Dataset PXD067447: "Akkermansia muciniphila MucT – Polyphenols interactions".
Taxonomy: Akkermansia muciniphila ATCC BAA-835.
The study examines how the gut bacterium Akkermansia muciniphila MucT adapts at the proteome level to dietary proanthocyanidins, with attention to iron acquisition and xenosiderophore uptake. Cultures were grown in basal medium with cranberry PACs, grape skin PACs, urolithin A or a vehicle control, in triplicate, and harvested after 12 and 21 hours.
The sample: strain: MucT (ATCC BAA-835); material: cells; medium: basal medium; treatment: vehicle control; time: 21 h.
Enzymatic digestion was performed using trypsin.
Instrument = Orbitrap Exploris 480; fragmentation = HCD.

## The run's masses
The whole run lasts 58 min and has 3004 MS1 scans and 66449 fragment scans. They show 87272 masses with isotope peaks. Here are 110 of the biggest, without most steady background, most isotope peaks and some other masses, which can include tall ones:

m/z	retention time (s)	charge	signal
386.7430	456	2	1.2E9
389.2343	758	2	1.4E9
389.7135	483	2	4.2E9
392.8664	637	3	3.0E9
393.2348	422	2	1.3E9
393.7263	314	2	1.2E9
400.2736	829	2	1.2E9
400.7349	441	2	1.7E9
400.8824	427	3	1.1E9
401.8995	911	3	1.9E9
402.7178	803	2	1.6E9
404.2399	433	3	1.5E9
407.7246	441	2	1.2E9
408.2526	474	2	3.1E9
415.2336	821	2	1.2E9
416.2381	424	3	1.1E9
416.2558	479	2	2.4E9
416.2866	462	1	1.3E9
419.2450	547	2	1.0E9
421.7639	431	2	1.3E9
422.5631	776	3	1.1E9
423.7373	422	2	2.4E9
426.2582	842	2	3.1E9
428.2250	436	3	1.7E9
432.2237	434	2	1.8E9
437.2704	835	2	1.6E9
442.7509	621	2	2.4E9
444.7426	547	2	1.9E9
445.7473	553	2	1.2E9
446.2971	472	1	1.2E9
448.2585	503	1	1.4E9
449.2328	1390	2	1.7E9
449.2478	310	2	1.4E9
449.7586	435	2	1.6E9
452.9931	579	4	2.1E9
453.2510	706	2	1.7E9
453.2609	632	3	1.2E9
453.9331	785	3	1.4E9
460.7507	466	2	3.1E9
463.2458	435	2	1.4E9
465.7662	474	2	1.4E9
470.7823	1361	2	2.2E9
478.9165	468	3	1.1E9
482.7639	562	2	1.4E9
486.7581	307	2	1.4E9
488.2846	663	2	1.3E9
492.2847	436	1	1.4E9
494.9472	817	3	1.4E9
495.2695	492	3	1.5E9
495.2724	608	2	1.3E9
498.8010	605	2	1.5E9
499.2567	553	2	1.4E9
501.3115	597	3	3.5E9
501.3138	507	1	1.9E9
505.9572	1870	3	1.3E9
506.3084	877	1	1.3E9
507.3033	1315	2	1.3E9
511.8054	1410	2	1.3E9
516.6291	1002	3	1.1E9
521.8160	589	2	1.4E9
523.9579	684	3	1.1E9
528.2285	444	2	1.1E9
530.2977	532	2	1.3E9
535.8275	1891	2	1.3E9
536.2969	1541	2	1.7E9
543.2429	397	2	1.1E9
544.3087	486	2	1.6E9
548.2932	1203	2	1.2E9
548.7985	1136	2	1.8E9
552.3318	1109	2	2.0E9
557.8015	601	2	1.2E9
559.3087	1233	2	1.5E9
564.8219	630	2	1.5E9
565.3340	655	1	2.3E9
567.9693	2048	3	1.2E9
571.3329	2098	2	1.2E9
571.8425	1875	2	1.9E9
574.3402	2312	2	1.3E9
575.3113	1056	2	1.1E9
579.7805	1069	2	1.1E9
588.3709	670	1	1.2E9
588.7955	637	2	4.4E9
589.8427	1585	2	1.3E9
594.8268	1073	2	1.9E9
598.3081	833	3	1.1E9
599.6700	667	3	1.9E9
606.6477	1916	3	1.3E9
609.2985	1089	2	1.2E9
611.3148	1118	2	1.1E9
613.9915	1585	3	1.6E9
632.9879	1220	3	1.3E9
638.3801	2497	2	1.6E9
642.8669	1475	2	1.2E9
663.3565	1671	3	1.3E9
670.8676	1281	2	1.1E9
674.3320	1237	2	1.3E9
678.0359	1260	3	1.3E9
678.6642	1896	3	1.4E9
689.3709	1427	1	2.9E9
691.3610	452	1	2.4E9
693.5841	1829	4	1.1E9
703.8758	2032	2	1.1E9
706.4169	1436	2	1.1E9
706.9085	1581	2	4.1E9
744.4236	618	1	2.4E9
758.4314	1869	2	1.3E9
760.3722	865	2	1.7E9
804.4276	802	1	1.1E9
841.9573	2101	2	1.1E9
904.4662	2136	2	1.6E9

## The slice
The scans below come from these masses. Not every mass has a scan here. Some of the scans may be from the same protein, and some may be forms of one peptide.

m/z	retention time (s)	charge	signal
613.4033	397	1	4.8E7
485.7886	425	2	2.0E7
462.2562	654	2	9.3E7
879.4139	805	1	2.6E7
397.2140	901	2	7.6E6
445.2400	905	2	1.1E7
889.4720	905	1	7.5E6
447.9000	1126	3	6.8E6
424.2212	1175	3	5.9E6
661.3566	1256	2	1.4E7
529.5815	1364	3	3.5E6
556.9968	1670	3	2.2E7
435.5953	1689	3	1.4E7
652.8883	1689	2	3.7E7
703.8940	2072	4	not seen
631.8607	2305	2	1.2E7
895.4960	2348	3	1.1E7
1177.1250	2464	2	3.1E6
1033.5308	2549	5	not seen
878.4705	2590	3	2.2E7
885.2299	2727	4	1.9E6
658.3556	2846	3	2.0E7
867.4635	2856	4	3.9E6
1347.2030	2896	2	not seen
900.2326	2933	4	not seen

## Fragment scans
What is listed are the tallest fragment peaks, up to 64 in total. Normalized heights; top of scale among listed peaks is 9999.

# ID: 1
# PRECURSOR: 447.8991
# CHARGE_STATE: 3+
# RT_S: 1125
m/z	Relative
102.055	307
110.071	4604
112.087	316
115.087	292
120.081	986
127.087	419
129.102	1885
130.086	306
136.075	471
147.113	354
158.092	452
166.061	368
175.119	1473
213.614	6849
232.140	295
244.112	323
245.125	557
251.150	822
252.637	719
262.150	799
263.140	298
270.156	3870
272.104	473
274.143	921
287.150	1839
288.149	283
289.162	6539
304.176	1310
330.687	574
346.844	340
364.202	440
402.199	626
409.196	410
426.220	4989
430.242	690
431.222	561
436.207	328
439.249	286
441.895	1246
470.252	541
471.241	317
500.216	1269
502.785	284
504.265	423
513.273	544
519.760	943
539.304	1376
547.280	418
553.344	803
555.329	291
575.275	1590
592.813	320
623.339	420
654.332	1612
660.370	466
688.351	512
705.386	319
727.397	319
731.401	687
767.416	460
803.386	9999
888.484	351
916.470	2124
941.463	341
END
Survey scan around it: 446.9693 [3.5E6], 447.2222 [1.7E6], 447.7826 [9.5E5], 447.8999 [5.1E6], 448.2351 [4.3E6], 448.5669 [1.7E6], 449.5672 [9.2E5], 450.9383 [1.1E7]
First choice: FRPC(+71.04)IDLHGGR, 90%
Source protein: Phosphoribosylformimino-5-aminoimidazole carboxamide ribotide isomerase (Amuc_1457, B2UL06)
Labelled peaks: imm. H = 110.07, imm. R-NH3 = 112.09, imm. F = 120.08, y1-NH3 = 158.09, y1 = 175.12, y4++ = 213.61, y2 = 232.14, internal PC(+71.04)-CO = 244.11, internal LH = 251.15, y5++ = 270.16, internal PC(+71.04) = 272.10, b2-NH3 = 287.15, y3 = 289.16, b2 = 304.18, y9+++ = 346.84, b6++ = 402.20, y4-NH3 = 409.20, y4 = 426.22, p-H2O+++ = 441.90, internal PC(+71.04)ID = 500.22, y9++ = 519.76, y5 = 539.30, a4 = 547.28, b4 = 575.28, y6 = 654.33, y7 = 767.42, b6 = 803.39, b7 = 916.47, y8 = 941.46

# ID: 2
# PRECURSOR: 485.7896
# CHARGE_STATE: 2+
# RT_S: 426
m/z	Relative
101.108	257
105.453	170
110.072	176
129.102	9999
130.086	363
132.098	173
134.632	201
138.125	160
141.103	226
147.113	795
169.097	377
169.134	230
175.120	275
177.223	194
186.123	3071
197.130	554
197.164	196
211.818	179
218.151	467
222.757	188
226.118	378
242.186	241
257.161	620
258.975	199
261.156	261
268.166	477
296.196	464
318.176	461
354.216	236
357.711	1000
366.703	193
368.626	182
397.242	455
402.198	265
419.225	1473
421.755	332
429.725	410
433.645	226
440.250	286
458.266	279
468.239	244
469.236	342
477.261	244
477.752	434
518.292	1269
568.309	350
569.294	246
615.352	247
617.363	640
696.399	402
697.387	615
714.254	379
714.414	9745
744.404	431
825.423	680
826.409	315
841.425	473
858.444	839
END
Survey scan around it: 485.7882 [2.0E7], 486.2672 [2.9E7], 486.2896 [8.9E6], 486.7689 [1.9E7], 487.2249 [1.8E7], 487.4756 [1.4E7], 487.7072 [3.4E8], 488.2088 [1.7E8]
First choice: AGKPVVTGNK, 99%
Source protein: Homoserine dehydrogenase (Amuc_1964, B2UNR1)
Labelled peaks: imm. K = 101.11, y1-H2O = 129.10, y1-NH3 = 130.09, y1 = 147.11, internal PV-CO = 169.13, internal GK = 186.12, internal PV = 197.13, b3 = 257.16, y2 = 261.16, b6-NH3++ = 268.17, internal PVV = 296.20, y3 = 318.18, b4 = 354.22, y7++ = 357.71, internal PVVT = 397.24, y4-NH3 = 402.20, y4 = 419.23, y8++ = 421.76, y5 = 518.29, internal PVVTGN = 568.31, y6 = 617.36, y7-H2O = 696.40, y7-NH3 = 697.39, y7 = 714.41

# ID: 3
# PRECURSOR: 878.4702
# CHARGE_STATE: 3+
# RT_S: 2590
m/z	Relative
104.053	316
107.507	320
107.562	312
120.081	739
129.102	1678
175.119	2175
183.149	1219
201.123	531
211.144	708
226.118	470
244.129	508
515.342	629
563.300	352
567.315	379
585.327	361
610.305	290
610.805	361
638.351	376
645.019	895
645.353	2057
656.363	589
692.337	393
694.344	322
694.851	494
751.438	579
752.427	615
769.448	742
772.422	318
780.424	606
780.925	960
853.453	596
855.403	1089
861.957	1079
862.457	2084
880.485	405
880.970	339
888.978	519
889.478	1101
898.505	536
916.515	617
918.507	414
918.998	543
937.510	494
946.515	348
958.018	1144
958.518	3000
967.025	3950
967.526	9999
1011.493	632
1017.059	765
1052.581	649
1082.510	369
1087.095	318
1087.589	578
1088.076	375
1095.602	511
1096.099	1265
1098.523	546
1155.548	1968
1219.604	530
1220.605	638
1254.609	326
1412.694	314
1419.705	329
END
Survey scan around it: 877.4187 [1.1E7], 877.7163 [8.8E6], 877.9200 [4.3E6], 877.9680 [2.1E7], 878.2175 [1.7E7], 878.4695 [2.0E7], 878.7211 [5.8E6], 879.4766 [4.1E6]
First choice: TEKPIQLGLAGLGTVGSGVYETLC(+71.04)R, 40%
Source protein: Homoserine dehydrogenase (Amuc_1964, B2UNR1), if the peptide is right
Labelled peaks: y1 = 175.12, y4 = 563.30, y5 = 692.34, y6 = 855.40, y8 = 1011.49, y9 = 1098.52, y10 = 1155.55, y11 = 1254.61, y13 = 1412.69

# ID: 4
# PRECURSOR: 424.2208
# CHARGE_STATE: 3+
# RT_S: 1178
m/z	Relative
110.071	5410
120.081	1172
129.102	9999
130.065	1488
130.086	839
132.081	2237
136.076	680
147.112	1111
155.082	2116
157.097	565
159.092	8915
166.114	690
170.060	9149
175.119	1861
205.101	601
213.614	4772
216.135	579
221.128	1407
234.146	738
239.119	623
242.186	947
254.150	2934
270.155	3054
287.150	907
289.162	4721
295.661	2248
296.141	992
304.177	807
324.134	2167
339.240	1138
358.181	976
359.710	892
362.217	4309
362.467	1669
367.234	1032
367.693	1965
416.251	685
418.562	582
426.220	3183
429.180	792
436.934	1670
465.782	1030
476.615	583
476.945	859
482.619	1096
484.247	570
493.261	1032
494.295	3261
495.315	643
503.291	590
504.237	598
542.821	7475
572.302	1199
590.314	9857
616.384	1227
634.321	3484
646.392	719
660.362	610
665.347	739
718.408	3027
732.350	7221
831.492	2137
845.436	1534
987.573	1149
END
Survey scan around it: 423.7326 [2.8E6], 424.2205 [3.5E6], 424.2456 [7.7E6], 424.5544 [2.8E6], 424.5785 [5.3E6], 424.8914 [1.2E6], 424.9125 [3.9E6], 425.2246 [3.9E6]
Against scan 1, this peptide measures about 71.03 Da lighter. The peaks in common include scan 1's b2, y1, y3, y4, y4++ and y5++. Moved by the same mass, divided by the ion's charge: scan 1's b4 to 504.24, b6 to 732.35, b7 to 845.44, y9++ to 484.25.
First choice: FRPCIDLHGGR, 99%
Source protein: Phosphoribosylformimino-5-aminoimidazole carboxamide ribotide isomerase (Amuc_1457, B2UL06)
Labelled peaks: imm. H = 110.07, imm. F = 120.08, y1 = 175.12, y4-NH3++ = 205.10, y4++ = 213.61, y5++ = 270.16, b2-NH3 = 287.15, y3 = 289.16, b2 = 304.18, y4 = 426.22, internal PCID = 429.18, y9++ = 484.25, b4 = 504.24, b6 = 732.35, b7 = 845.44
Likely co-fragmented peptide: WPGVIKPGTTSK (3+, m/z 424.24): y1 = 147.11, y2 = 234.15, y5 = 493.26, y6 = 590.31, y7 = 718.41, y8 = 831.49

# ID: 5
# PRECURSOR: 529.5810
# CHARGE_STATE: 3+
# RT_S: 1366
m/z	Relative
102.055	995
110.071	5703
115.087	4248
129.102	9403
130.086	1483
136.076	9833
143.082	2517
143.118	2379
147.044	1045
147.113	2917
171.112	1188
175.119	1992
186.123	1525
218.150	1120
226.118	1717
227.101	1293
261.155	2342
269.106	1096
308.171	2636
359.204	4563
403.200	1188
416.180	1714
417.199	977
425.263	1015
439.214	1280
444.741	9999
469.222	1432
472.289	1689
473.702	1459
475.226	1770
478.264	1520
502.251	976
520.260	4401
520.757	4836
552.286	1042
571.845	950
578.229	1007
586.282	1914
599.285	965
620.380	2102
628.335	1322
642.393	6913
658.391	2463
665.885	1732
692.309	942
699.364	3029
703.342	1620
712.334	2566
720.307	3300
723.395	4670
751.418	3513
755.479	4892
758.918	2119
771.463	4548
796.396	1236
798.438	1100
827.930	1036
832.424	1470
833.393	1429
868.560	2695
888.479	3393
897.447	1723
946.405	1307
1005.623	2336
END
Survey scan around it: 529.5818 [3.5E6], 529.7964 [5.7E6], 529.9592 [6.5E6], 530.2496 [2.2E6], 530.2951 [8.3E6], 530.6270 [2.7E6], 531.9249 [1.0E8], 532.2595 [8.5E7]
First choice: YPEYHTGFNPYAK, 99%
Source protein: Homoserine dehydrogenase (Amuc_1964, B2UNR1)
Labelled peaks: imm. E = 102.06, imm. H = 110.07, y1-H2O = 129.10, y1-NH3 = 130.09, imm. Y = 136.08, y1 = 147.11, y2 = 218.15, y12+++ = 475.23, y4 = 478.26, y10++ = 599.29, y12++ = 712.33, y7 = 796.40, y8 = 897.45
Likely co-fragmented peptide: AADTSHHIIGLIPSR (3+, m/z 529.96): b2 = 143.08, y1 = 175.12, y3 = 359.20, y4 = 472.29, y6 = 642.39, b7 = 720.31, y7 = 755.48, b8 = 833.39, y8 = 868.56, y9 = 1005.62

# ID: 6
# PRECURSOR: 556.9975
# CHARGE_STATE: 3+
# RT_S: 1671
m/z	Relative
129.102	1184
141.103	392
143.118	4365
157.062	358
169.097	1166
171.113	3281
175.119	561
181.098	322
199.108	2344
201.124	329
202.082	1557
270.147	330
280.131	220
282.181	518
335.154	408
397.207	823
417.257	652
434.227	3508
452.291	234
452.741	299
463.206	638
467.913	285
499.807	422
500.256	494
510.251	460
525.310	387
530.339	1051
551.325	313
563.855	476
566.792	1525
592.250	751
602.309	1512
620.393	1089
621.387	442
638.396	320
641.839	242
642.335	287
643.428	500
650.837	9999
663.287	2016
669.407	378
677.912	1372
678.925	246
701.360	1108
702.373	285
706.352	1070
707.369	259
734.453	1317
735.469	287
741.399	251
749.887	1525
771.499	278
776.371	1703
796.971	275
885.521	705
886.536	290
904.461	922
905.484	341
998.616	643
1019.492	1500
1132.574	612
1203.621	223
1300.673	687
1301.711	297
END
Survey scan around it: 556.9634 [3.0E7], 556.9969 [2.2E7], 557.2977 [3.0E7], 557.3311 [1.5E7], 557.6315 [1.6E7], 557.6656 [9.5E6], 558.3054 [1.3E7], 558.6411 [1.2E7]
First choice: SNLDLKLNQLINKR, 99%
Source protein: non-specific protein-tyrosine kinase (Amuc_2078, B2UPB6)
Labelled peaks: y1 = 175.12, b2 = 202.08, y3 = 417.26, y8++ = 499.81, y4 = 530.34, p-NH3+++ = 551.33, y9++ = 563.86, y10++ = 620.39, y5 = 643.43, y11-NH3++ = 669.41, y11++ = 677.91, y12++ = 734.45, y7 = 885.52, y8 = 998.62
Likely co-fragmented peptide: GIPTPAIDKLAEQGCR (3+, m/z 556.96): b2 = 171.11, y4 = 463.21, y5 = 592.25, y6 = 663.29, y7 = 776.37, y8 = 904.46, y9 = 1019.49, y10 = 1132.57, y11 = 1203.62, y12 = 1300.67

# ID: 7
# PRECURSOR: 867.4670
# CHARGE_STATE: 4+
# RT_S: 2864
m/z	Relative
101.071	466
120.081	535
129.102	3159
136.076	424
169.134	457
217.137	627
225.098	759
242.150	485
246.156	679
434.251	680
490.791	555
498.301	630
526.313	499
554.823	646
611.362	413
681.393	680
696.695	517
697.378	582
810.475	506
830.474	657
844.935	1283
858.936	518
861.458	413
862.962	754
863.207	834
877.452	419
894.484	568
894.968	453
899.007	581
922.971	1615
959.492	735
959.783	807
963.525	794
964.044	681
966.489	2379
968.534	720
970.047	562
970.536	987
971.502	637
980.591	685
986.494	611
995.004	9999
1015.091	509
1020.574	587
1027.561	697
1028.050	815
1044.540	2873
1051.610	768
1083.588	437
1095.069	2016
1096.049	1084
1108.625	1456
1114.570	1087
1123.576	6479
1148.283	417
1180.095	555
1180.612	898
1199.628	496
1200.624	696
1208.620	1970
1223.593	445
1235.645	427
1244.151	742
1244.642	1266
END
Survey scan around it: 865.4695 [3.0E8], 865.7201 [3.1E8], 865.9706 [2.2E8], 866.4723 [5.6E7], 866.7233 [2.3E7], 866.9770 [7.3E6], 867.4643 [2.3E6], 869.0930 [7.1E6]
First choice: TEKPIQLGLAGLGTVGSGVYETLCRNHALLEAR, 90%
Source protein: Homoserine dehydrogenase (Amuc_1964, B2UNR1)
Labelled peaks: imm. Q = 101.07, imm. Y = 136.08, internal IQ = 242.15, y2 = 246.16, b8++ = 434.25, b9++ = 490.79, b10++ = 526.31, b11++ = 554.82, b12++ = 611.36, b14-H2O++ = 681.39, y19+++ = 696.70, b6 = 697.38, b7 = 810.48, y14++ = 844.94, p-H2O++++ = 862.96, p-NH3++++ = 863.21, y16++ = 922.97, y17++ = 966.49, b9 = 980.59, y18-NH3++ = 986.49, y18++ = 995.00, b21-NH3++ = 1027.56, y19++ = 1044.54, b10 = 1051.61, y20++ = 1095.07, b11 = 1108.63, y21-H2O++ = 1114.57, y21++ = 1123.58, y22++ = 1180.10, y23-H2O++ = 1199.63, y23++ = 1208.62, y24-NH3++ = 1235.65, y24++ = 1244.15, y24++ isotope = 1244.64

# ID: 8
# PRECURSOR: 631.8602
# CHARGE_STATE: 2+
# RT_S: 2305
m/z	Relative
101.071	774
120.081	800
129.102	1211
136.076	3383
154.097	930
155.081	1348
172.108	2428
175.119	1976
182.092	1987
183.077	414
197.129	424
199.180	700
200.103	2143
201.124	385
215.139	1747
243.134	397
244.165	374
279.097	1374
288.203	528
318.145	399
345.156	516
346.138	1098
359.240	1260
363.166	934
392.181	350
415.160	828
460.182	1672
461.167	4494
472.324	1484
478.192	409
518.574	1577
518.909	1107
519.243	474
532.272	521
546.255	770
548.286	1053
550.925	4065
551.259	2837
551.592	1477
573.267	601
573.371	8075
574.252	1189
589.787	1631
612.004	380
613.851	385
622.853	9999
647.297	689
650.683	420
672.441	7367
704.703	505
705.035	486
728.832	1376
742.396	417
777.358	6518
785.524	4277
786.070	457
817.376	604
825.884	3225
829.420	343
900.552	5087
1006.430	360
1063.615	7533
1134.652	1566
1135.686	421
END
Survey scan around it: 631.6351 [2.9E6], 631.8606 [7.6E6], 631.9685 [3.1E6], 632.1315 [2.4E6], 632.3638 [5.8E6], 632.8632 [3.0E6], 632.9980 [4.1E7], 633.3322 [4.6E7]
First choice: QAYDLVTLALR, 99%
Source protein: Homoserine dehydrogenase (Amuc_1964, B2UNR1)
Labelled peaks: a1 = 101.07, imm. Y = 136.08, a2 = 172.11, y1 = 175.12, b2-H2O = 182.09, b2-NH3 = 183.08, internal TL-H2O = 197.13, b2 = 200.10, internal VT = 201.12, internal TL = 215.14, internal YD = 279.10, y2 = 288.20, b3-H2O = 345.16, b3-NH3 = 346.14, y3 = 359.24, b3 = 363.17, internal YDL = 392.18, b4-H2O = 460.18, b4-NH3 = 461.17, y4 = 472.32, b4 = 478.19, b5-H2O = 573.27, y5 = 573.37, b5-NH3 = 574.25, p-H2O++ = 622.85, y6 = 672.44, y7 = 785.52, y8 = 900.55, y9 = 1063.62, y10 = 1134.65

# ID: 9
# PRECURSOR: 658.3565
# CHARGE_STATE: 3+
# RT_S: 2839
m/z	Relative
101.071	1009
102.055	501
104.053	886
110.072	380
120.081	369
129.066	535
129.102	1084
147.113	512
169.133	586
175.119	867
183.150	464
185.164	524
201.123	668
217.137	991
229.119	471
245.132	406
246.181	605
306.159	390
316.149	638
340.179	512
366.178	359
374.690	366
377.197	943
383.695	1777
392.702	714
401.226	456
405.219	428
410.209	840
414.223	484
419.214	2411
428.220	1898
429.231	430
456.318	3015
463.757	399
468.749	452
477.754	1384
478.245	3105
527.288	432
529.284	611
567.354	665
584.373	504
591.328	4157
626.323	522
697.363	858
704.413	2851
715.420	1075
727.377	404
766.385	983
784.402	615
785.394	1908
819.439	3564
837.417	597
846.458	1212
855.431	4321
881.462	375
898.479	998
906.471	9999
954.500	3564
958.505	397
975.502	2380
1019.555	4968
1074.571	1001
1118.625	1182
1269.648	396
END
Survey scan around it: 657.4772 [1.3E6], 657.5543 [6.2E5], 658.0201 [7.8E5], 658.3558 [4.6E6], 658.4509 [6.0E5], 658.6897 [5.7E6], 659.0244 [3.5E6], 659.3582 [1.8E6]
First choice: GAGKNPTASAVISDIITAMR, 99%
Source protein: Homoserine dehydrogenase (Amuc_1964, B2UNR1)
Labelled peaks: a2 = 101.07, imm. M = 104.05, b2 = 129.07, y1 = 175.12, internal IS = 201.12, internal DI = 229.12, y2 = 306.16, internal ISD = 316.15, b8-H2O++ = 340.18, y3 = 377.20, b9-H2O++ = 383.70, b9++ = 392.70, b10-H2O++ = 419.21, internal ISDI = 429.23, b11-H2O++ = 468.75, b11++ = 477.75, y4 = 478.25, y5 = 591.33, b7 = 626.32, b8 = 697.36, y6 = 704.41, b9-H2O = 766.39, b9 = 784.40, y7 = 819.44, b10-H2O = 837.42, b10 = 855.43, y8 = 906.47, b11 = 954.50, y9 = 1019.56, y10 = 1118.63, b14 = 1269.65

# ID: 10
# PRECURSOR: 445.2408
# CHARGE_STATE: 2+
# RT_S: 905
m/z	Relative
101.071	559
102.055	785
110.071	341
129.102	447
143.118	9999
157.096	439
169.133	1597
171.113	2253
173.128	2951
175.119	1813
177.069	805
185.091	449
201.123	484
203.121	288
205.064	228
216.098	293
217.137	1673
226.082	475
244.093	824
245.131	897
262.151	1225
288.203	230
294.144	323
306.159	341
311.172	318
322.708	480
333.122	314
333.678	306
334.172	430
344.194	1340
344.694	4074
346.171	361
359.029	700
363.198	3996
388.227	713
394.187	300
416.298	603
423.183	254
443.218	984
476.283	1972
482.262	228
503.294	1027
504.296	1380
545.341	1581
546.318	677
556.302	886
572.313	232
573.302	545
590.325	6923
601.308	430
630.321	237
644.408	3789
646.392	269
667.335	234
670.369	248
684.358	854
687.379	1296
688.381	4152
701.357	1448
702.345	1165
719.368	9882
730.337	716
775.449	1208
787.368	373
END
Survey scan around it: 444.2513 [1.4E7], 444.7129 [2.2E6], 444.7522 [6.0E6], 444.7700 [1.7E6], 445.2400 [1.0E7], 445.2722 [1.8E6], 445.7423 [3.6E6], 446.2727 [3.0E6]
First choice: GIENITSR, 99%
Source protein: Homoserine dehydrogenase (Amuc_1964, B2UNR1)
Labelled peaks: imm. E = 102.06, a2 = 143.12, b2 = 171.11, y1 = 175.12, internal EN-CO = 216.10, internal EN-H2O = 226.08, internal EN = 244.09, y2 = 262.15, y3-NH3 = 346.17, y3 = 363.20, y4 = 476.28, y5-H2O = 572.31, y5-NH3 = 573.30, y5 = 590.33, y6-H2O = 701.36, y6-NH3 = 702.35, y6 = 719.37
Likely co-fragmented peptide: LMVEKLR (2+, m/z 444.77): b2 = 245.13, y2 = 288.20, y3 = 416.30, y4 = 545.34, y5 = 644.41, y6 = 775.45

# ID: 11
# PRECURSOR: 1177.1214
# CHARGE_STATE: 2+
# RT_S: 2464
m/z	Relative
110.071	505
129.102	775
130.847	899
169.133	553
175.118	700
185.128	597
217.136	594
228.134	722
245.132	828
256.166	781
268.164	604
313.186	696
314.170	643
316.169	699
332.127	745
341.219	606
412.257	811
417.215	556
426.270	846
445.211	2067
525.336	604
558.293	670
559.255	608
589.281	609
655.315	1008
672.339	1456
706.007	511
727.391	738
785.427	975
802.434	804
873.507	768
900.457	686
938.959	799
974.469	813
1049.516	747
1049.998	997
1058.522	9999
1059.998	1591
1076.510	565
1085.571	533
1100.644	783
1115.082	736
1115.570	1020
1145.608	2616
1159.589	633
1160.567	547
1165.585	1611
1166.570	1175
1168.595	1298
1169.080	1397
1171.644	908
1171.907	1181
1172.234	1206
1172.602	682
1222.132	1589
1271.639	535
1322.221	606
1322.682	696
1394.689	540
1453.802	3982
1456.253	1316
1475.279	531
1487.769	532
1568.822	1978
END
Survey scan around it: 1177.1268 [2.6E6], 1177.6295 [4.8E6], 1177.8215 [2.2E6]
First choice: IMAELNIDPNAANLANESLVLK, 90%
Source protein: non-specific protein-tyrosine kinase (Amuc_2078, B2UPB6)
Labelled peaks: y1-H2O = 129.10, a2 = 217.14, b2 = 245.13, internal AEL = 314.17, b3 = 316.17, internal MAE = 332.13, internal LNI = 341.22, a4 = 417.22, b4 = 445.21, b5 = 558.29, b6-NH3 = 655.32, b6 = 672.34, y14++ = 727.39, b7 = 785.43, y8 = 873.51, b8 = 900.46, y10 = 1100.64, p-NH3++ = 1168.60, y14 = 1453.80, y15 = 1568.82

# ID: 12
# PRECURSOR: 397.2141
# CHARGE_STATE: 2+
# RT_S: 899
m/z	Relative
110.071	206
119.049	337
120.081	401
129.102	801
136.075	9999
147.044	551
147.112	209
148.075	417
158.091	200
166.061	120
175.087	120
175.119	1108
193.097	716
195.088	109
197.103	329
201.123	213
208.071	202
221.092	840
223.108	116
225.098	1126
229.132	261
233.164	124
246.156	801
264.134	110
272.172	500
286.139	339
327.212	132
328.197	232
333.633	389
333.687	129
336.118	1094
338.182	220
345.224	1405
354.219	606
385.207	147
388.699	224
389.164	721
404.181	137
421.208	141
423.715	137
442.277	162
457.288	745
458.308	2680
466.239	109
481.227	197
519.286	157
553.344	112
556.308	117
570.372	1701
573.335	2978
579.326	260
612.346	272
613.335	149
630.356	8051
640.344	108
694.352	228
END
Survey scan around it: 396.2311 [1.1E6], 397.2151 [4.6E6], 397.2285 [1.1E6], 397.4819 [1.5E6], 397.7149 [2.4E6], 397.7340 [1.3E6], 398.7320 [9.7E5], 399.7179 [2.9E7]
First choice: YGDLVAR, 99%
Source protein: Phosphoribosylformimino-5-aminoimidazole carboxamide ribotide isomerase (Amuc_1457, B2UL06)
Labelled peaks: imm. Y = 136.08, y1-NH3 = 158.09, y1 = 175.12, a2 = 193.10, b2 = 221.09, y2-NH3 = 229.13, y2 = 246.16, internal GDL = 286.14, y3-H2O = 327.21, y3-NH3 = 328.20, b3 = 336.12, y3 = 345.22, internal GDLV = 385.21, p-NH3++ = 388.70, y4 = 458.31, y5-NH3 = 556.31, y5 = 573.34, y6-H2O = 612.35, y6-NH3 = 613.34, y6 = 630.36

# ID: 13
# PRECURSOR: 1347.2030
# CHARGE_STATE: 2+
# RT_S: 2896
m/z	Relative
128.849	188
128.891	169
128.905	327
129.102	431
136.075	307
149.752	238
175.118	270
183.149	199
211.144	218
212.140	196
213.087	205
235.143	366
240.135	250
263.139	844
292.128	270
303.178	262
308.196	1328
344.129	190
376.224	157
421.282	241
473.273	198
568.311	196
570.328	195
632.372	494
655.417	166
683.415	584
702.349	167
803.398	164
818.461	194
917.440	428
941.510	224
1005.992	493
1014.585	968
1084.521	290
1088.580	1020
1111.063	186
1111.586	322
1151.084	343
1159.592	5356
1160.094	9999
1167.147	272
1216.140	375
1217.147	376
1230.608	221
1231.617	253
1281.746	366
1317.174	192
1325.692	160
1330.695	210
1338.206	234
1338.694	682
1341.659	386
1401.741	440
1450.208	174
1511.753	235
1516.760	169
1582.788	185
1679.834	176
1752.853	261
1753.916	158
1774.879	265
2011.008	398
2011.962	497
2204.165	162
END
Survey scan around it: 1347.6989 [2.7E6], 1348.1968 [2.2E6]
First choice: MTEKPIQLGLAGLGTVGSGVYETLCR, 90%
Source protein: Homoserine dehydrogenase (Amuc_1964, B2UNR1)
Labelled peaks: imm. Y = 136.08, y1 = 175.12, b3-H2O = 344.13, b8 = 941.51, y10 = 1084.52, p-H2O++ = 1338.21, p-NH3++ = 1338.69, y13 = 1341.66, y15 = 1511.75, y16 = 1582.79, y22 = 2204.17
Likely co-fragmented peptide: YVLPPLPYAYDALEPMLDEKTVR (2+, m/z 1347.20): b2 = 263.14, b3 = 376.22, b4 = 473.27, b5 = 570.33, y5 = 632.37, b6 = 683.42, y9 = 1088.58, y11 = 1330.70, y12 = 1401.74, y13 = 1516.76, y14 = 1679.83

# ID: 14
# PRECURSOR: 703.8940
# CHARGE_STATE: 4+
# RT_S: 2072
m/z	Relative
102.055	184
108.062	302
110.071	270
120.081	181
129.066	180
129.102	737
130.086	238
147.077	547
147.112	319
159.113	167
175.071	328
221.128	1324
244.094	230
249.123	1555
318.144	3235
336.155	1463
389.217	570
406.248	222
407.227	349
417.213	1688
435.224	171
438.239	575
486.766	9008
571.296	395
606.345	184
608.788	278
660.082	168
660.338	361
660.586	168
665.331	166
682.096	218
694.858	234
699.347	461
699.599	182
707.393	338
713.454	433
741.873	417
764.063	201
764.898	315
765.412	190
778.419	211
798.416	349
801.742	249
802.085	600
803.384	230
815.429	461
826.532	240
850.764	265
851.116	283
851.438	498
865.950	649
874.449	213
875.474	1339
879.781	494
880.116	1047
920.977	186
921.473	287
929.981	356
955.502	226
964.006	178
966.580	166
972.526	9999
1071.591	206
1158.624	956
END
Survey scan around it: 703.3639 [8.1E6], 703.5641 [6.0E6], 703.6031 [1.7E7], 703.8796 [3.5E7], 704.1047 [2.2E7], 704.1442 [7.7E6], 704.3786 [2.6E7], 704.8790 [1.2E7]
First choice: KGLTSILLQQTTDTTGIIRPLGENSR, 90%
Source protein: non-specific protein-tyrosine kinase (Amuc_2078, B2UPB6)
Labelled peaks: imm. E = 102.06, y11++ = 606.35, y13++ = 707.39, b7 = 713.45, y14++ = 764.90, y15++ = 815.43, b8 = 826.53, y16++ = 865.95, y17-H2O++ = 920.98, y17-NH3++ = 921.47, y17++ = 929.98
Likely co-fragmented peptide: TFSVPPGFQSALR (2+, m/z 703.88): b2 = 249.12, b3 = 336.16, b4 = 435.22, y7 = 778.42, y8 = 875.47, y9 = 972.53, y10 = 1071.59, y11 = 1158.62

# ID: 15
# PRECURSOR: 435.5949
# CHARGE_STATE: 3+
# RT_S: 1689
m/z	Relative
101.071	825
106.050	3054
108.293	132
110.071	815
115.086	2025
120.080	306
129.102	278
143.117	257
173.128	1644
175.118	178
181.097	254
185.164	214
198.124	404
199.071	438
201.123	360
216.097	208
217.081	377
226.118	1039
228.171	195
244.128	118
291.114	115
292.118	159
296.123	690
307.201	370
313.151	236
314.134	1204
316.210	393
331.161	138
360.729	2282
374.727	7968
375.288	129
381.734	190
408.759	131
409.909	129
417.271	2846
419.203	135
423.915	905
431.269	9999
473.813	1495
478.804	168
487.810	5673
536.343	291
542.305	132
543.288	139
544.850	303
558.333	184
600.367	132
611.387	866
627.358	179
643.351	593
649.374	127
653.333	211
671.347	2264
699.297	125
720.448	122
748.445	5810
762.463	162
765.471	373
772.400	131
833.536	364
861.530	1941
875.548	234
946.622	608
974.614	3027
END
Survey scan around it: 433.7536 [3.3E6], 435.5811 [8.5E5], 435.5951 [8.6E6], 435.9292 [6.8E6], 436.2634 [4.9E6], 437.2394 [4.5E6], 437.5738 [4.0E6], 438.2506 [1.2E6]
First choice: VLRIEHLLPQS, 99%
Source protein: Homoserine dehydrogenase (Amuc_1964, B2UNR1)
Labelled peaks: imm. Q = 101.07, y1 = 106.05, imm. H = 110.07, a2 = 185.16, internal PQ-CO = 198.12, y2-H2O = 216.10, y2-NH3 = 217.08, internal PQ = 226.12, y3-H2O = 313.15, y3-NH3 = 314.13, y3 = 331.16, b6++ = 374.73, b7++ = 431.27, b8-H2O++ = 478.80, b8++ = 487.81, b10++ = 600.37, b5 = 611.39, a6 = 720.45, b6 = 748.45, a7 = 833.54, b7 = 861.53, a8 = 946.62, b8 = 974.61

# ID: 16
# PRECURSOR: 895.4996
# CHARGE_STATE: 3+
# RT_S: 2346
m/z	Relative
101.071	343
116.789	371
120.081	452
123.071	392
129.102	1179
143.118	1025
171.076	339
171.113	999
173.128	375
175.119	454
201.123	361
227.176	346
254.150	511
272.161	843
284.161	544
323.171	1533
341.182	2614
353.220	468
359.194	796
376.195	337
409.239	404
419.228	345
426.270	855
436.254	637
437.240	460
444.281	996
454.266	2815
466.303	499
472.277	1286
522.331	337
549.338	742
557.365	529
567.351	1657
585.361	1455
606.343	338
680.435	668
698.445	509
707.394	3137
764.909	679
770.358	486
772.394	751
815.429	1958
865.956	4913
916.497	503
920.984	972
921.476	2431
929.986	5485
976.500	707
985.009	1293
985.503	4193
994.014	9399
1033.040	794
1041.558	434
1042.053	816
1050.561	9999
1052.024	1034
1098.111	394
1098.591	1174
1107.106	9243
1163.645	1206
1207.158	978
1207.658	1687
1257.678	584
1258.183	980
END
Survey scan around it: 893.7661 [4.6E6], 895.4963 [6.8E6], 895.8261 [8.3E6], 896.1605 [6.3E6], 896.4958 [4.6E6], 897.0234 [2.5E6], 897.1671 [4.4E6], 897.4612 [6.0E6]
Against scan 14, the neutral mass is about 128.07 Da lighter. Recurring here: that scan's y11++, y13++, y14++, y15++, y16++ and y17++.
First choice: GLTSILLQQTTDTTGIIRPLGENSR, 90%
Source protein: non-specific protein-tyrosine kinase (Amuc_2078, B2UPB6)
Labelled peaks: imm. Q = 101.07, a2 = 143.12, b2 = 171.11, internal SI-CO = 173.13, y1 = 175.12, internal SI = 201.12, internal IL = 227.18, b3-H2O = 254.15, b3 = 272.16, b4-H2O = 341.18, b4 = 359.19, y3 = 376.20, a5 = 444.28, b5-H2O = 454.27, b5 = 472.28, a6 = 557.37, b6-H2O = 567.35, b6 = 585.36, y11++ = 606.34, b7-H2O = 680.44, b7 = 698.45, y13++ = 707.39, y14++ = 764.91, y7 = 772.39, y15++ = 815.43, y16++ = 865.96, y17-H2O++ = 920.98, y17-NH3++ = 921.48, y17++ = 929.99, y18-H2O++ = 985.01, y18-NH3++ = 985.50, y18++ = 994.01, y19-H2O++ = 1041.56, y19-NH3++ = 1042.05, y19++ = 1050.56, y20-NH3++ = 1098.59, y20++ = 1107.11, y21++ = 1163.65, y22++ = 1207.16, y22++ isotope = 1207.66, y23++ = 1257.68, y23++ isotope = 1258.18

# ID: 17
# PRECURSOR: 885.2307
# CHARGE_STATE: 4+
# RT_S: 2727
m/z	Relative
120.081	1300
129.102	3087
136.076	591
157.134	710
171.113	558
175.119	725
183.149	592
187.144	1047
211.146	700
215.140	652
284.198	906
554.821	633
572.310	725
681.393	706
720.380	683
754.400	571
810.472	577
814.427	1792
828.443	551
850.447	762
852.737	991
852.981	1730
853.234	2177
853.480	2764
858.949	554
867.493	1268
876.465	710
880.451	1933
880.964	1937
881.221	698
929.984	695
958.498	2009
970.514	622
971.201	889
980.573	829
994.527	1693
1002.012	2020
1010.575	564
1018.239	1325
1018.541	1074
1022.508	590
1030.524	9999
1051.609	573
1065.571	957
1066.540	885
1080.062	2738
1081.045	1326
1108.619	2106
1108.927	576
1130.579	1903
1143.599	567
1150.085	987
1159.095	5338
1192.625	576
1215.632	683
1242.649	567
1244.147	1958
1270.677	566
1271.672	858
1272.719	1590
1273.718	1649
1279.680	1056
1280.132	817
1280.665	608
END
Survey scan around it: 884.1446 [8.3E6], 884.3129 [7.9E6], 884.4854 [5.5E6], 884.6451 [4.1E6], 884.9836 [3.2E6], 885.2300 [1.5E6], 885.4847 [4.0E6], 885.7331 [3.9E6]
First choice: TEKPIQLGLAGLGTVGSGVYETLC(+71.04)RNHALLEAR, 30%
Source protein: Homoserine dehydrogenase (Amuc_1964, B2UNR1), if the peptide is right
Labelled peaks: imm. Y = 136.08, internal LG = 171.11, y1 = 175.12, internal PI-CO = 183.15, internal TL-CO = 187.14, internal PI = 211.15, internal TL = 215.14, internal LGL = 284.20, b11++ = 554.82, b14-H2O++ = 681.39, y19+++ = 720.38, b7 = 810.47, b8 = 867.49, y14++ = 880.45, p-NH3++++ = 880.96, p-NH3++++ isotope = 881.22, y15++ = 929.98, y16++ = 958.50, b9 = 980.57, y17++ = 1002.01, y18++ = 1030.52, b10 = 1051.61, y19++ = 1080.06, b11 = 1108.62, y20++ = 1130.58, y21-H2O++ = 1150.09, y21++ = 1159.10, y22++ = 1215.63, y23++ = 1244.15, y24-H2O++ = 1270.68, y24++ = 1279.68

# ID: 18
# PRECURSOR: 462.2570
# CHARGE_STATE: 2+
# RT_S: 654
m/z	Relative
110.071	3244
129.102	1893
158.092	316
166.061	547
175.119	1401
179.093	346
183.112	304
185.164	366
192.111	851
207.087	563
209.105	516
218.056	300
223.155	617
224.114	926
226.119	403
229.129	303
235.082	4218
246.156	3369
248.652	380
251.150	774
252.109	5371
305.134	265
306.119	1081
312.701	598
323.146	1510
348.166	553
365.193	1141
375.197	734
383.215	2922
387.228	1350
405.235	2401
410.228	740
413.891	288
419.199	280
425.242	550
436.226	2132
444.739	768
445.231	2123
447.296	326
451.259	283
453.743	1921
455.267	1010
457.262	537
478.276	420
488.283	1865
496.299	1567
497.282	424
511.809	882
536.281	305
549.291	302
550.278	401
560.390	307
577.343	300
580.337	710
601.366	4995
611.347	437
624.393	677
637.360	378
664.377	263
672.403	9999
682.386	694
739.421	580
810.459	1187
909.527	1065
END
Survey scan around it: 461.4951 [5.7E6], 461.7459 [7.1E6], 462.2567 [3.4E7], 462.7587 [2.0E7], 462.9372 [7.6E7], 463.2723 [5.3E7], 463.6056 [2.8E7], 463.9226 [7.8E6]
First choice: NHALLEAR, 99%
Source protein: Homoserine dehydrogenase (Amuc_1964, B2UNR1)
Labelled peaks: imm. H = 110.07, y1-NH3 = 158.09, y1 = 175.12, internal HA = 209.11, a2 = 224.11, y2-NH3 = 229.13, b2-NH3 = 235.08, y2 = 246.16, b2 = 252.11, b3-H2O = 305.13, b3-NH3 = 306.12, b3 = 323.15, y3 = 375.20, y7++ = 405.24, b4-NH3 = 419.20, b4 = 436.23, p-NH3++ = 453.74, y4 = 488.28, y5 = 601.37, y6 = 672.40
Likely co-fragmented peptide: LNHLVADKIHAR (3+, m/z 462.94): b3 = 365.19, y3 = 383.22, b4 = 478.28, y4 = 496.30, b5 = 577.34, y5 = 624.39, y6 = 739.42, y7 = 810.46, y8 = 909.53

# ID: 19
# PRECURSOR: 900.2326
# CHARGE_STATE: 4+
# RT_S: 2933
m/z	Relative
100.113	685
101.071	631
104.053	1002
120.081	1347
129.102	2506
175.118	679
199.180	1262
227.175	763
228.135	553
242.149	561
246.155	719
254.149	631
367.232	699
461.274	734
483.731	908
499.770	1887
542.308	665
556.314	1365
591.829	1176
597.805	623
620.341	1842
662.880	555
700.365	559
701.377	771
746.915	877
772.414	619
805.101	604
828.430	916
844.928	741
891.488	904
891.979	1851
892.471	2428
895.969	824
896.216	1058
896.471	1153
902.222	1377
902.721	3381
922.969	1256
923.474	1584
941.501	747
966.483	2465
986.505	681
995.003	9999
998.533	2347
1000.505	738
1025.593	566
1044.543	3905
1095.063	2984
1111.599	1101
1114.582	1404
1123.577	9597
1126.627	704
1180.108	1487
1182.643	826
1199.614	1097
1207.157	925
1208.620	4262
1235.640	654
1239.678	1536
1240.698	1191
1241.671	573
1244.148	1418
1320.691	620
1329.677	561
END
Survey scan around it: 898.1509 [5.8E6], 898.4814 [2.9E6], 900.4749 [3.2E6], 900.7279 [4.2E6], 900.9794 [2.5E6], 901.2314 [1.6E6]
Against scan 7, this peptide measures about 131.06 Da heavier. The peaks in common include scan 7's y16++, y17++, y18++, y19++, y20++, y21++, y22++ and y24++. Moved by the same mass, divided by the ion's charge: that scan's b6 to 828.43 (b7 here), b8++ to 499.77 (b9++ here), b9++ to 556.31 (b10++ here), b11 to 1239.68 (b12 here), b11++ to 620.34 (b12++ here).
First choice: MTEKPIQLGLAGLGTVGSGVYETLCRNHALLEAR, 99%
Source protein: Homoserine dehydrogenase (Amuc_1964, B2UNR1)
Labelled peaks: imm. Q = 101.07, imm. M = 104.05, y1 = 175.12, internal LL-CO = 199.18, internal LL = 227.18, internal GLG = 228.14, internal IQ = 242.15, y2 = 246.16, b9++ = 499.77, b10++ = 556.31, b11++ = 591.83, b12++ = 620.34, b6 = 700.37, b15-H2O++ = 746.92, b7 = 828.43, y14++ = 844.93, b26+++ = 892.47, p-NH3++++ = 895.97, p-NH3++++ isotope = 896.22, p-NH3++++ 2nd isotope = 896.47, y16++ = 922.97, y16++ isotope = 923.47, b8 = 941.50, y17++ = 966.48, y18-NH3++ = 986.51, y18++ = 995.00, b9 = 998.53, y19++ = 1044.54, y20++ = 1095.06, b10 = 1111.60, y21-H2O++ = 1114.58, y21++ = 1123.58, y22++ = 1180.11, b11 = 1182.64, y23-H2O++ = 1199.61, b24++ = 1208.62, y24-NH3++ = 1235.64, b12 = 1239.68, y24++ = 1244.15, y26-NH3++ = 1320.69, b26-NH3++ = 1329.68

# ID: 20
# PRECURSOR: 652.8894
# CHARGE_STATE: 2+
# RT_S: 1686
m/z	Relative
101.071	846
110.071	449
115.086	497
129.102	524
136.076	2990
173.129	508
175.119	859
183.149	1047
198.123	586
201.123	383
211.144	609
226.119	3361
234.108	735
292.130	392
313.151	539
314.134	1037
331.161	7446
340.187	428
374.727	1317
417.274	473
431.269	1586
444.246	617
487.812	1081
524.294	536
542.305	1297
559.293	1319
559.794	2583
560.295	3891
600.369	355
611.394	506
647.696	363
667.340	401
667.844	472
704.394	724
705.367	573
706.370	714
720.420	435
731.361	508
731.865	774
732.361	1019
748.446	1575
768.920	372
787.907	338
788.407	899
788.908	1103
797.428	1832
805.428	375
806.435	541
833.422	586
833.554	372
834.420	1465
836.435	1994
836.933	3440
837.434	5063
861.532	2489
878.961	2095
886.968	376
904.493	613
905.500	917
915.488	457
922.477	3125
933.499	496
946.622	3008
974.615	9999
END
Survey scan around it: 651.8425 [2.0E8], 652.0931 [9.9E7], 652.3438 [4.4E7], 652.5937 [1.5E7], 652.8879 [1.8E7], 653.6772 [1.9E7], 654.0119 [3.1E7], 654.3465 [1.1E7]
Same neutral mass as scan 15, at another charge and at about the same time. The peaks in common include that scan's b6, b6++, b7, b7++, b8, b8++, b10++ and y3.
First choice: VLRIEHLLPQS, 99%
Source protein: Homoserine dehydrogenase (Amuc_1964, B2UNR1)
Labelled peaks: imm. Q = 101.07, imm. H = 110.07, y2 = 234.11, y3-H2O = 313.15, y3-NH3 = 314.13, y3 = 331.16, b6++ = 374.73, b7++ = 431.27, y4 = 444.25, b8++ = 487.81, b10++ = 600.37, b5 = 611.39, b6 = 748.45, y7-H2O = 805.43, b7 = 861.53, a8 = 946.62, b8 = 974.62

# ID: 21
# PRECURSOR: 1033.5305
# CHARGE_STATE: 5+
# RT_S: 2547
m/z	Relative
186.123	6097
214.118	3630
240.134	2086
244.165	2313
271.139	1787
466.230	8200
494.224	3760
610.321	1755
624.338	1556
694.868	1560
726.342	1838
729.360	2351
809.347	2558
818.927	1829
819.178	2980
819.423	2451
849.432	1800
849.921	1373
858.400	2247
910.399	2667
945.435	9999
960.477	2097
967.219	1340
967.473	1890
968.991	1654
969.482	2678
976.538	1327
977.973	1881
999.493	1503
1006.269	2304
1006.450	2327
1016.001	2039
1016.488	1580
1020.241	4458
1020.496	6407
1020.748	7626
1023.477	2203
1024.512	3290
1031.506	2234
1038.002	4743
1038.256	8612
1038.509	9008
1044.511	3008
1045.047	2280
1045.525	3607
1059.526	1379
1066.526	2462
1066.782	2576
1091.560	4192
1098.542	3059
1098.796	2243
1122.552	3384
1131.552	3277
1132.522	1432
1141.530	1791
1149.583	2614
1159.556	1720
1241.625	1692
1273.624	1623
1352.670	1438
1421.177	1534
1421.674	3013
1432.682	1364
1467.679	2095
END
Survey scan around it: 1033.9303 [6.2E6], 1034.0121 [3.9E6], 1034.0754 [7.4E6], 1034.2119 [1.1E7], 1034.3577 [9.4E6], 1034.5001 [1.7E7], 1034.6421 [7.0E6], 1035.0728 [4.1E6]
First choice: no confident match
Part of the spectrum fits: AAGSLSIDMVVLTPDCYSPK (2+, m/z 1034.02): y2 = 244.17, y7 = 809.35, y8 = 910.40, y9 = 1023.48, y10 = 1122.55, y13 = 1467.68

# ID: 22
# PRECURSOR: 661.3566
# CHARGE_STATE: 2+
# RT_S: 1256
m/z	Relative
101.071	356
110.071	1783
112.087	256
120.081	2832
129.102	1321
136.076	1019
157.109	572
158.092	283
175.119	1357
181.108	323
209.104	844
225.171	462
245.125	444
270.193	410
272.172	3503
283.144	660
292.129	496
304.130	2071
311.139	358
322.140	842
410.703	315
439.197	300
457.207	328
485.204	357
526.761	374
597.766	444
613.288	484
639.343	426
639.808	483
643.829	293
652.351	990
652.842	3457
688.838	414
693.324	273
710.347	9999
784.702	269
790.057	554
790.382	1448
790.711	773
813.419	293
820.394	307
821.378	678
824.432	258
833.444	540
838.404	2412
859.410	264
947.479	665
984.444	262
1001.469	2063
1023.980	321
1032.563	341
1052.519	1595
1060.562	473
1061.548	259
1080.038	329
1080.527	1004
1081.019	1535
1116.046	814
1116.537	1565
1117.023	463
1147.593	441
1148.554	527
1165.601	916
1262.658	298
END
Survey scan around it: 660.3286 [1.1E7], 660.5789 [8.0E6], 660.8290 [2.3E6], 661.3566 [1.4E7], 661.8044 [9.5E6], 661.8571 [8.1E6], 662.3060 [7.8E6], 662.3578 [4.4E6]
First choice: RLPMTYAGGISR, 99%
Source protein: Phosphoribosylformimino-5-aminoimidazole carboxamide ribotide isomerase (Amuc_1457, B2UL06)
Labelled peaks: imm. R-NH3 = 112.09, imm. Y = 136.08, y1-H2O = 157.11, y1-NH3 = 158.09, y1 = 175.12, y2-NH3 = 245.13, b2 = 270.19, internal YAG = 292.13, y10++ = 526.76, p-H2O++ = 652.35, p-NH3++ = 652.84, y8 = 824.43, b7 = 833.44, b9 = 947.48, a10 = 1032.56, y10 = 1052.52, b10 = 1060.56, b11 = 1147.59, y11 = 1165.60
Likely co-fragmented peptide: SSFYQPSTSYR (2+, m/z 661.81): b3 = 322.14, b4 = 485.20, y6 = 710.35, y7 = 838.40, y8 = 1001.47

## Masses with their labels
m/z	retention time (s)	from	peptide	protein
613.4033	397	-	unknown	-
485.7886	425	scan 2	AGKPVVTGNK	Homoserine dehydrogenase (B2UNR1)
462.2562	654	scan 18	NHALLEAR	Homoserine dehydrogenase (B2UNR1)
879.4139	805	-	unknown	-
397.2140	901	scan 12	YGDLVAR	Phosphoribosylformimino-5-aminoimidazole carboxamide ribotide isomerase (B2UL06)
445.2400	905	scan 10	GIENITSR	Homoserine dehydrogenase (B2UNR1)
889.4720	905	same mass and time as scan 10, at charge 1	GIENITSR	Homoserine dehydrogenase (B2UNR1)
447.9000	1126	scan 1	FRPC(+71.04)IDLHGGR	Phosphoribosylformimino-5-aminoimidazole carboxamide ribotide isomerase (B2UL06)
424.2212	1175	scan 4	FRPCIDLHGGR	Phosphoribosylformimino-5-aminoimidazole carboxamide ribotide isomerase (B2UL06)
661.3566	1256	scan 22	RLPMTYAGGISR	Phosphoribosylformimino-5-aminoimidazole carboxamide ribotide isomerase (B2UL06)
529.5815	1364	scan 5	YPEYHTGFNPYAK	Homoserine dehydrogenase (B2UNR1)
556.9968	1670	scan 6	SNLDLKLNQLINKR	non-specific protein-tyrosine kinase (B2UPB6)
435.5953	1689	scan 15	VLRIEHLLPQS	Homoserine dehydrogenase (B2UNR1)
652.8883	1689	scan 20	VLRIEHLLPQS	Homoserine dehydrogenase (B2UNR1)
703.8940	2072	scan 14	KGLTSILLQQTTDTTGIIRPLGENSR	non-specific protein-tyrosine kinase (B2UPB6)
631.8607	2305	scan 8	QAYDLVTLALR	Homoserine dehydrogenase (B2UNR1)
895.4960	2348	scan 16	GLTSILLQQTTDTTGIIRPLGENSR	non-specific protein-tyrosine kinase (B2UPB6)
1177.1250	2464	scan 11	IMAELNIDPNAANLANESLVLK	non-specific protein-tyrosine kinase (B2UPB6)
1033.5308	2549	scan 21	unknown	-
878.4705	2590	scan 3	TEKPIQLGLAGLGTVGSGVYETLC(+71.04)R (only a guess)	Homoserine dehydrogenase (B2UNR1), if the peptide is right
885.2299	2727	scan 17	TEKPIQLGLAGLGTVGSGVYETLC(+71.04)RNHALLEAR (only a guess)	Homoserine dehydrogenase (B2UNR1), if the peptide is right
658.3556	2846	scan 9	GAGKNPTASAVISDIITAMR	Homoserine dehydrogenase (B2UNR1)
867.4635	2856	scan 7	TEKPIQLGLAGLGTVGSGVYETLCRNHALLEAR	Homoserine dehydrogenase (B2UNR1)
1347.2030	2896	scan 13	MTEKPIQLGLAGLGTVGSGVYETLCR	Homoserine dehydrogenase (B2UNR1)
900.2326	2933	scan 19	MTEKPIQLGLAGLGTVGSGVYETLCRNHALLEAR	Homoserine dehydrogenase (B2UNR1)

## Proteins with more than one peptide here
- Scans 1, 4, 12 and 22: 3 peptides of Phosphoribosylformimino-5-aminoimidazole carboxamide ribotide isomerase (Amuc_1457, B2UL06). These scans cover residues 4-14, 201-212 and 245-251 of its 261 residues.
- Scans 2, 5, 7, 8, 9, 10, 13, 15, 18, 19 and 20: 10 peptides of Homoserine dehydrogenase (Amuc_1964, B2UNR1). These scans cover residues 1-34, 87-107, 229-236, 305-324, 328-340 and 432-442 of its 442 residues. Scans 3 and 17 may belong here too.
- Scans 6, 11, 14 and 16: 4 peptides of non-specific protein-tyrosine kinase (Amuc_2078, B2UPB6). These scans cover residues 80-101, 418-431 and 645-670 of its 800 residues.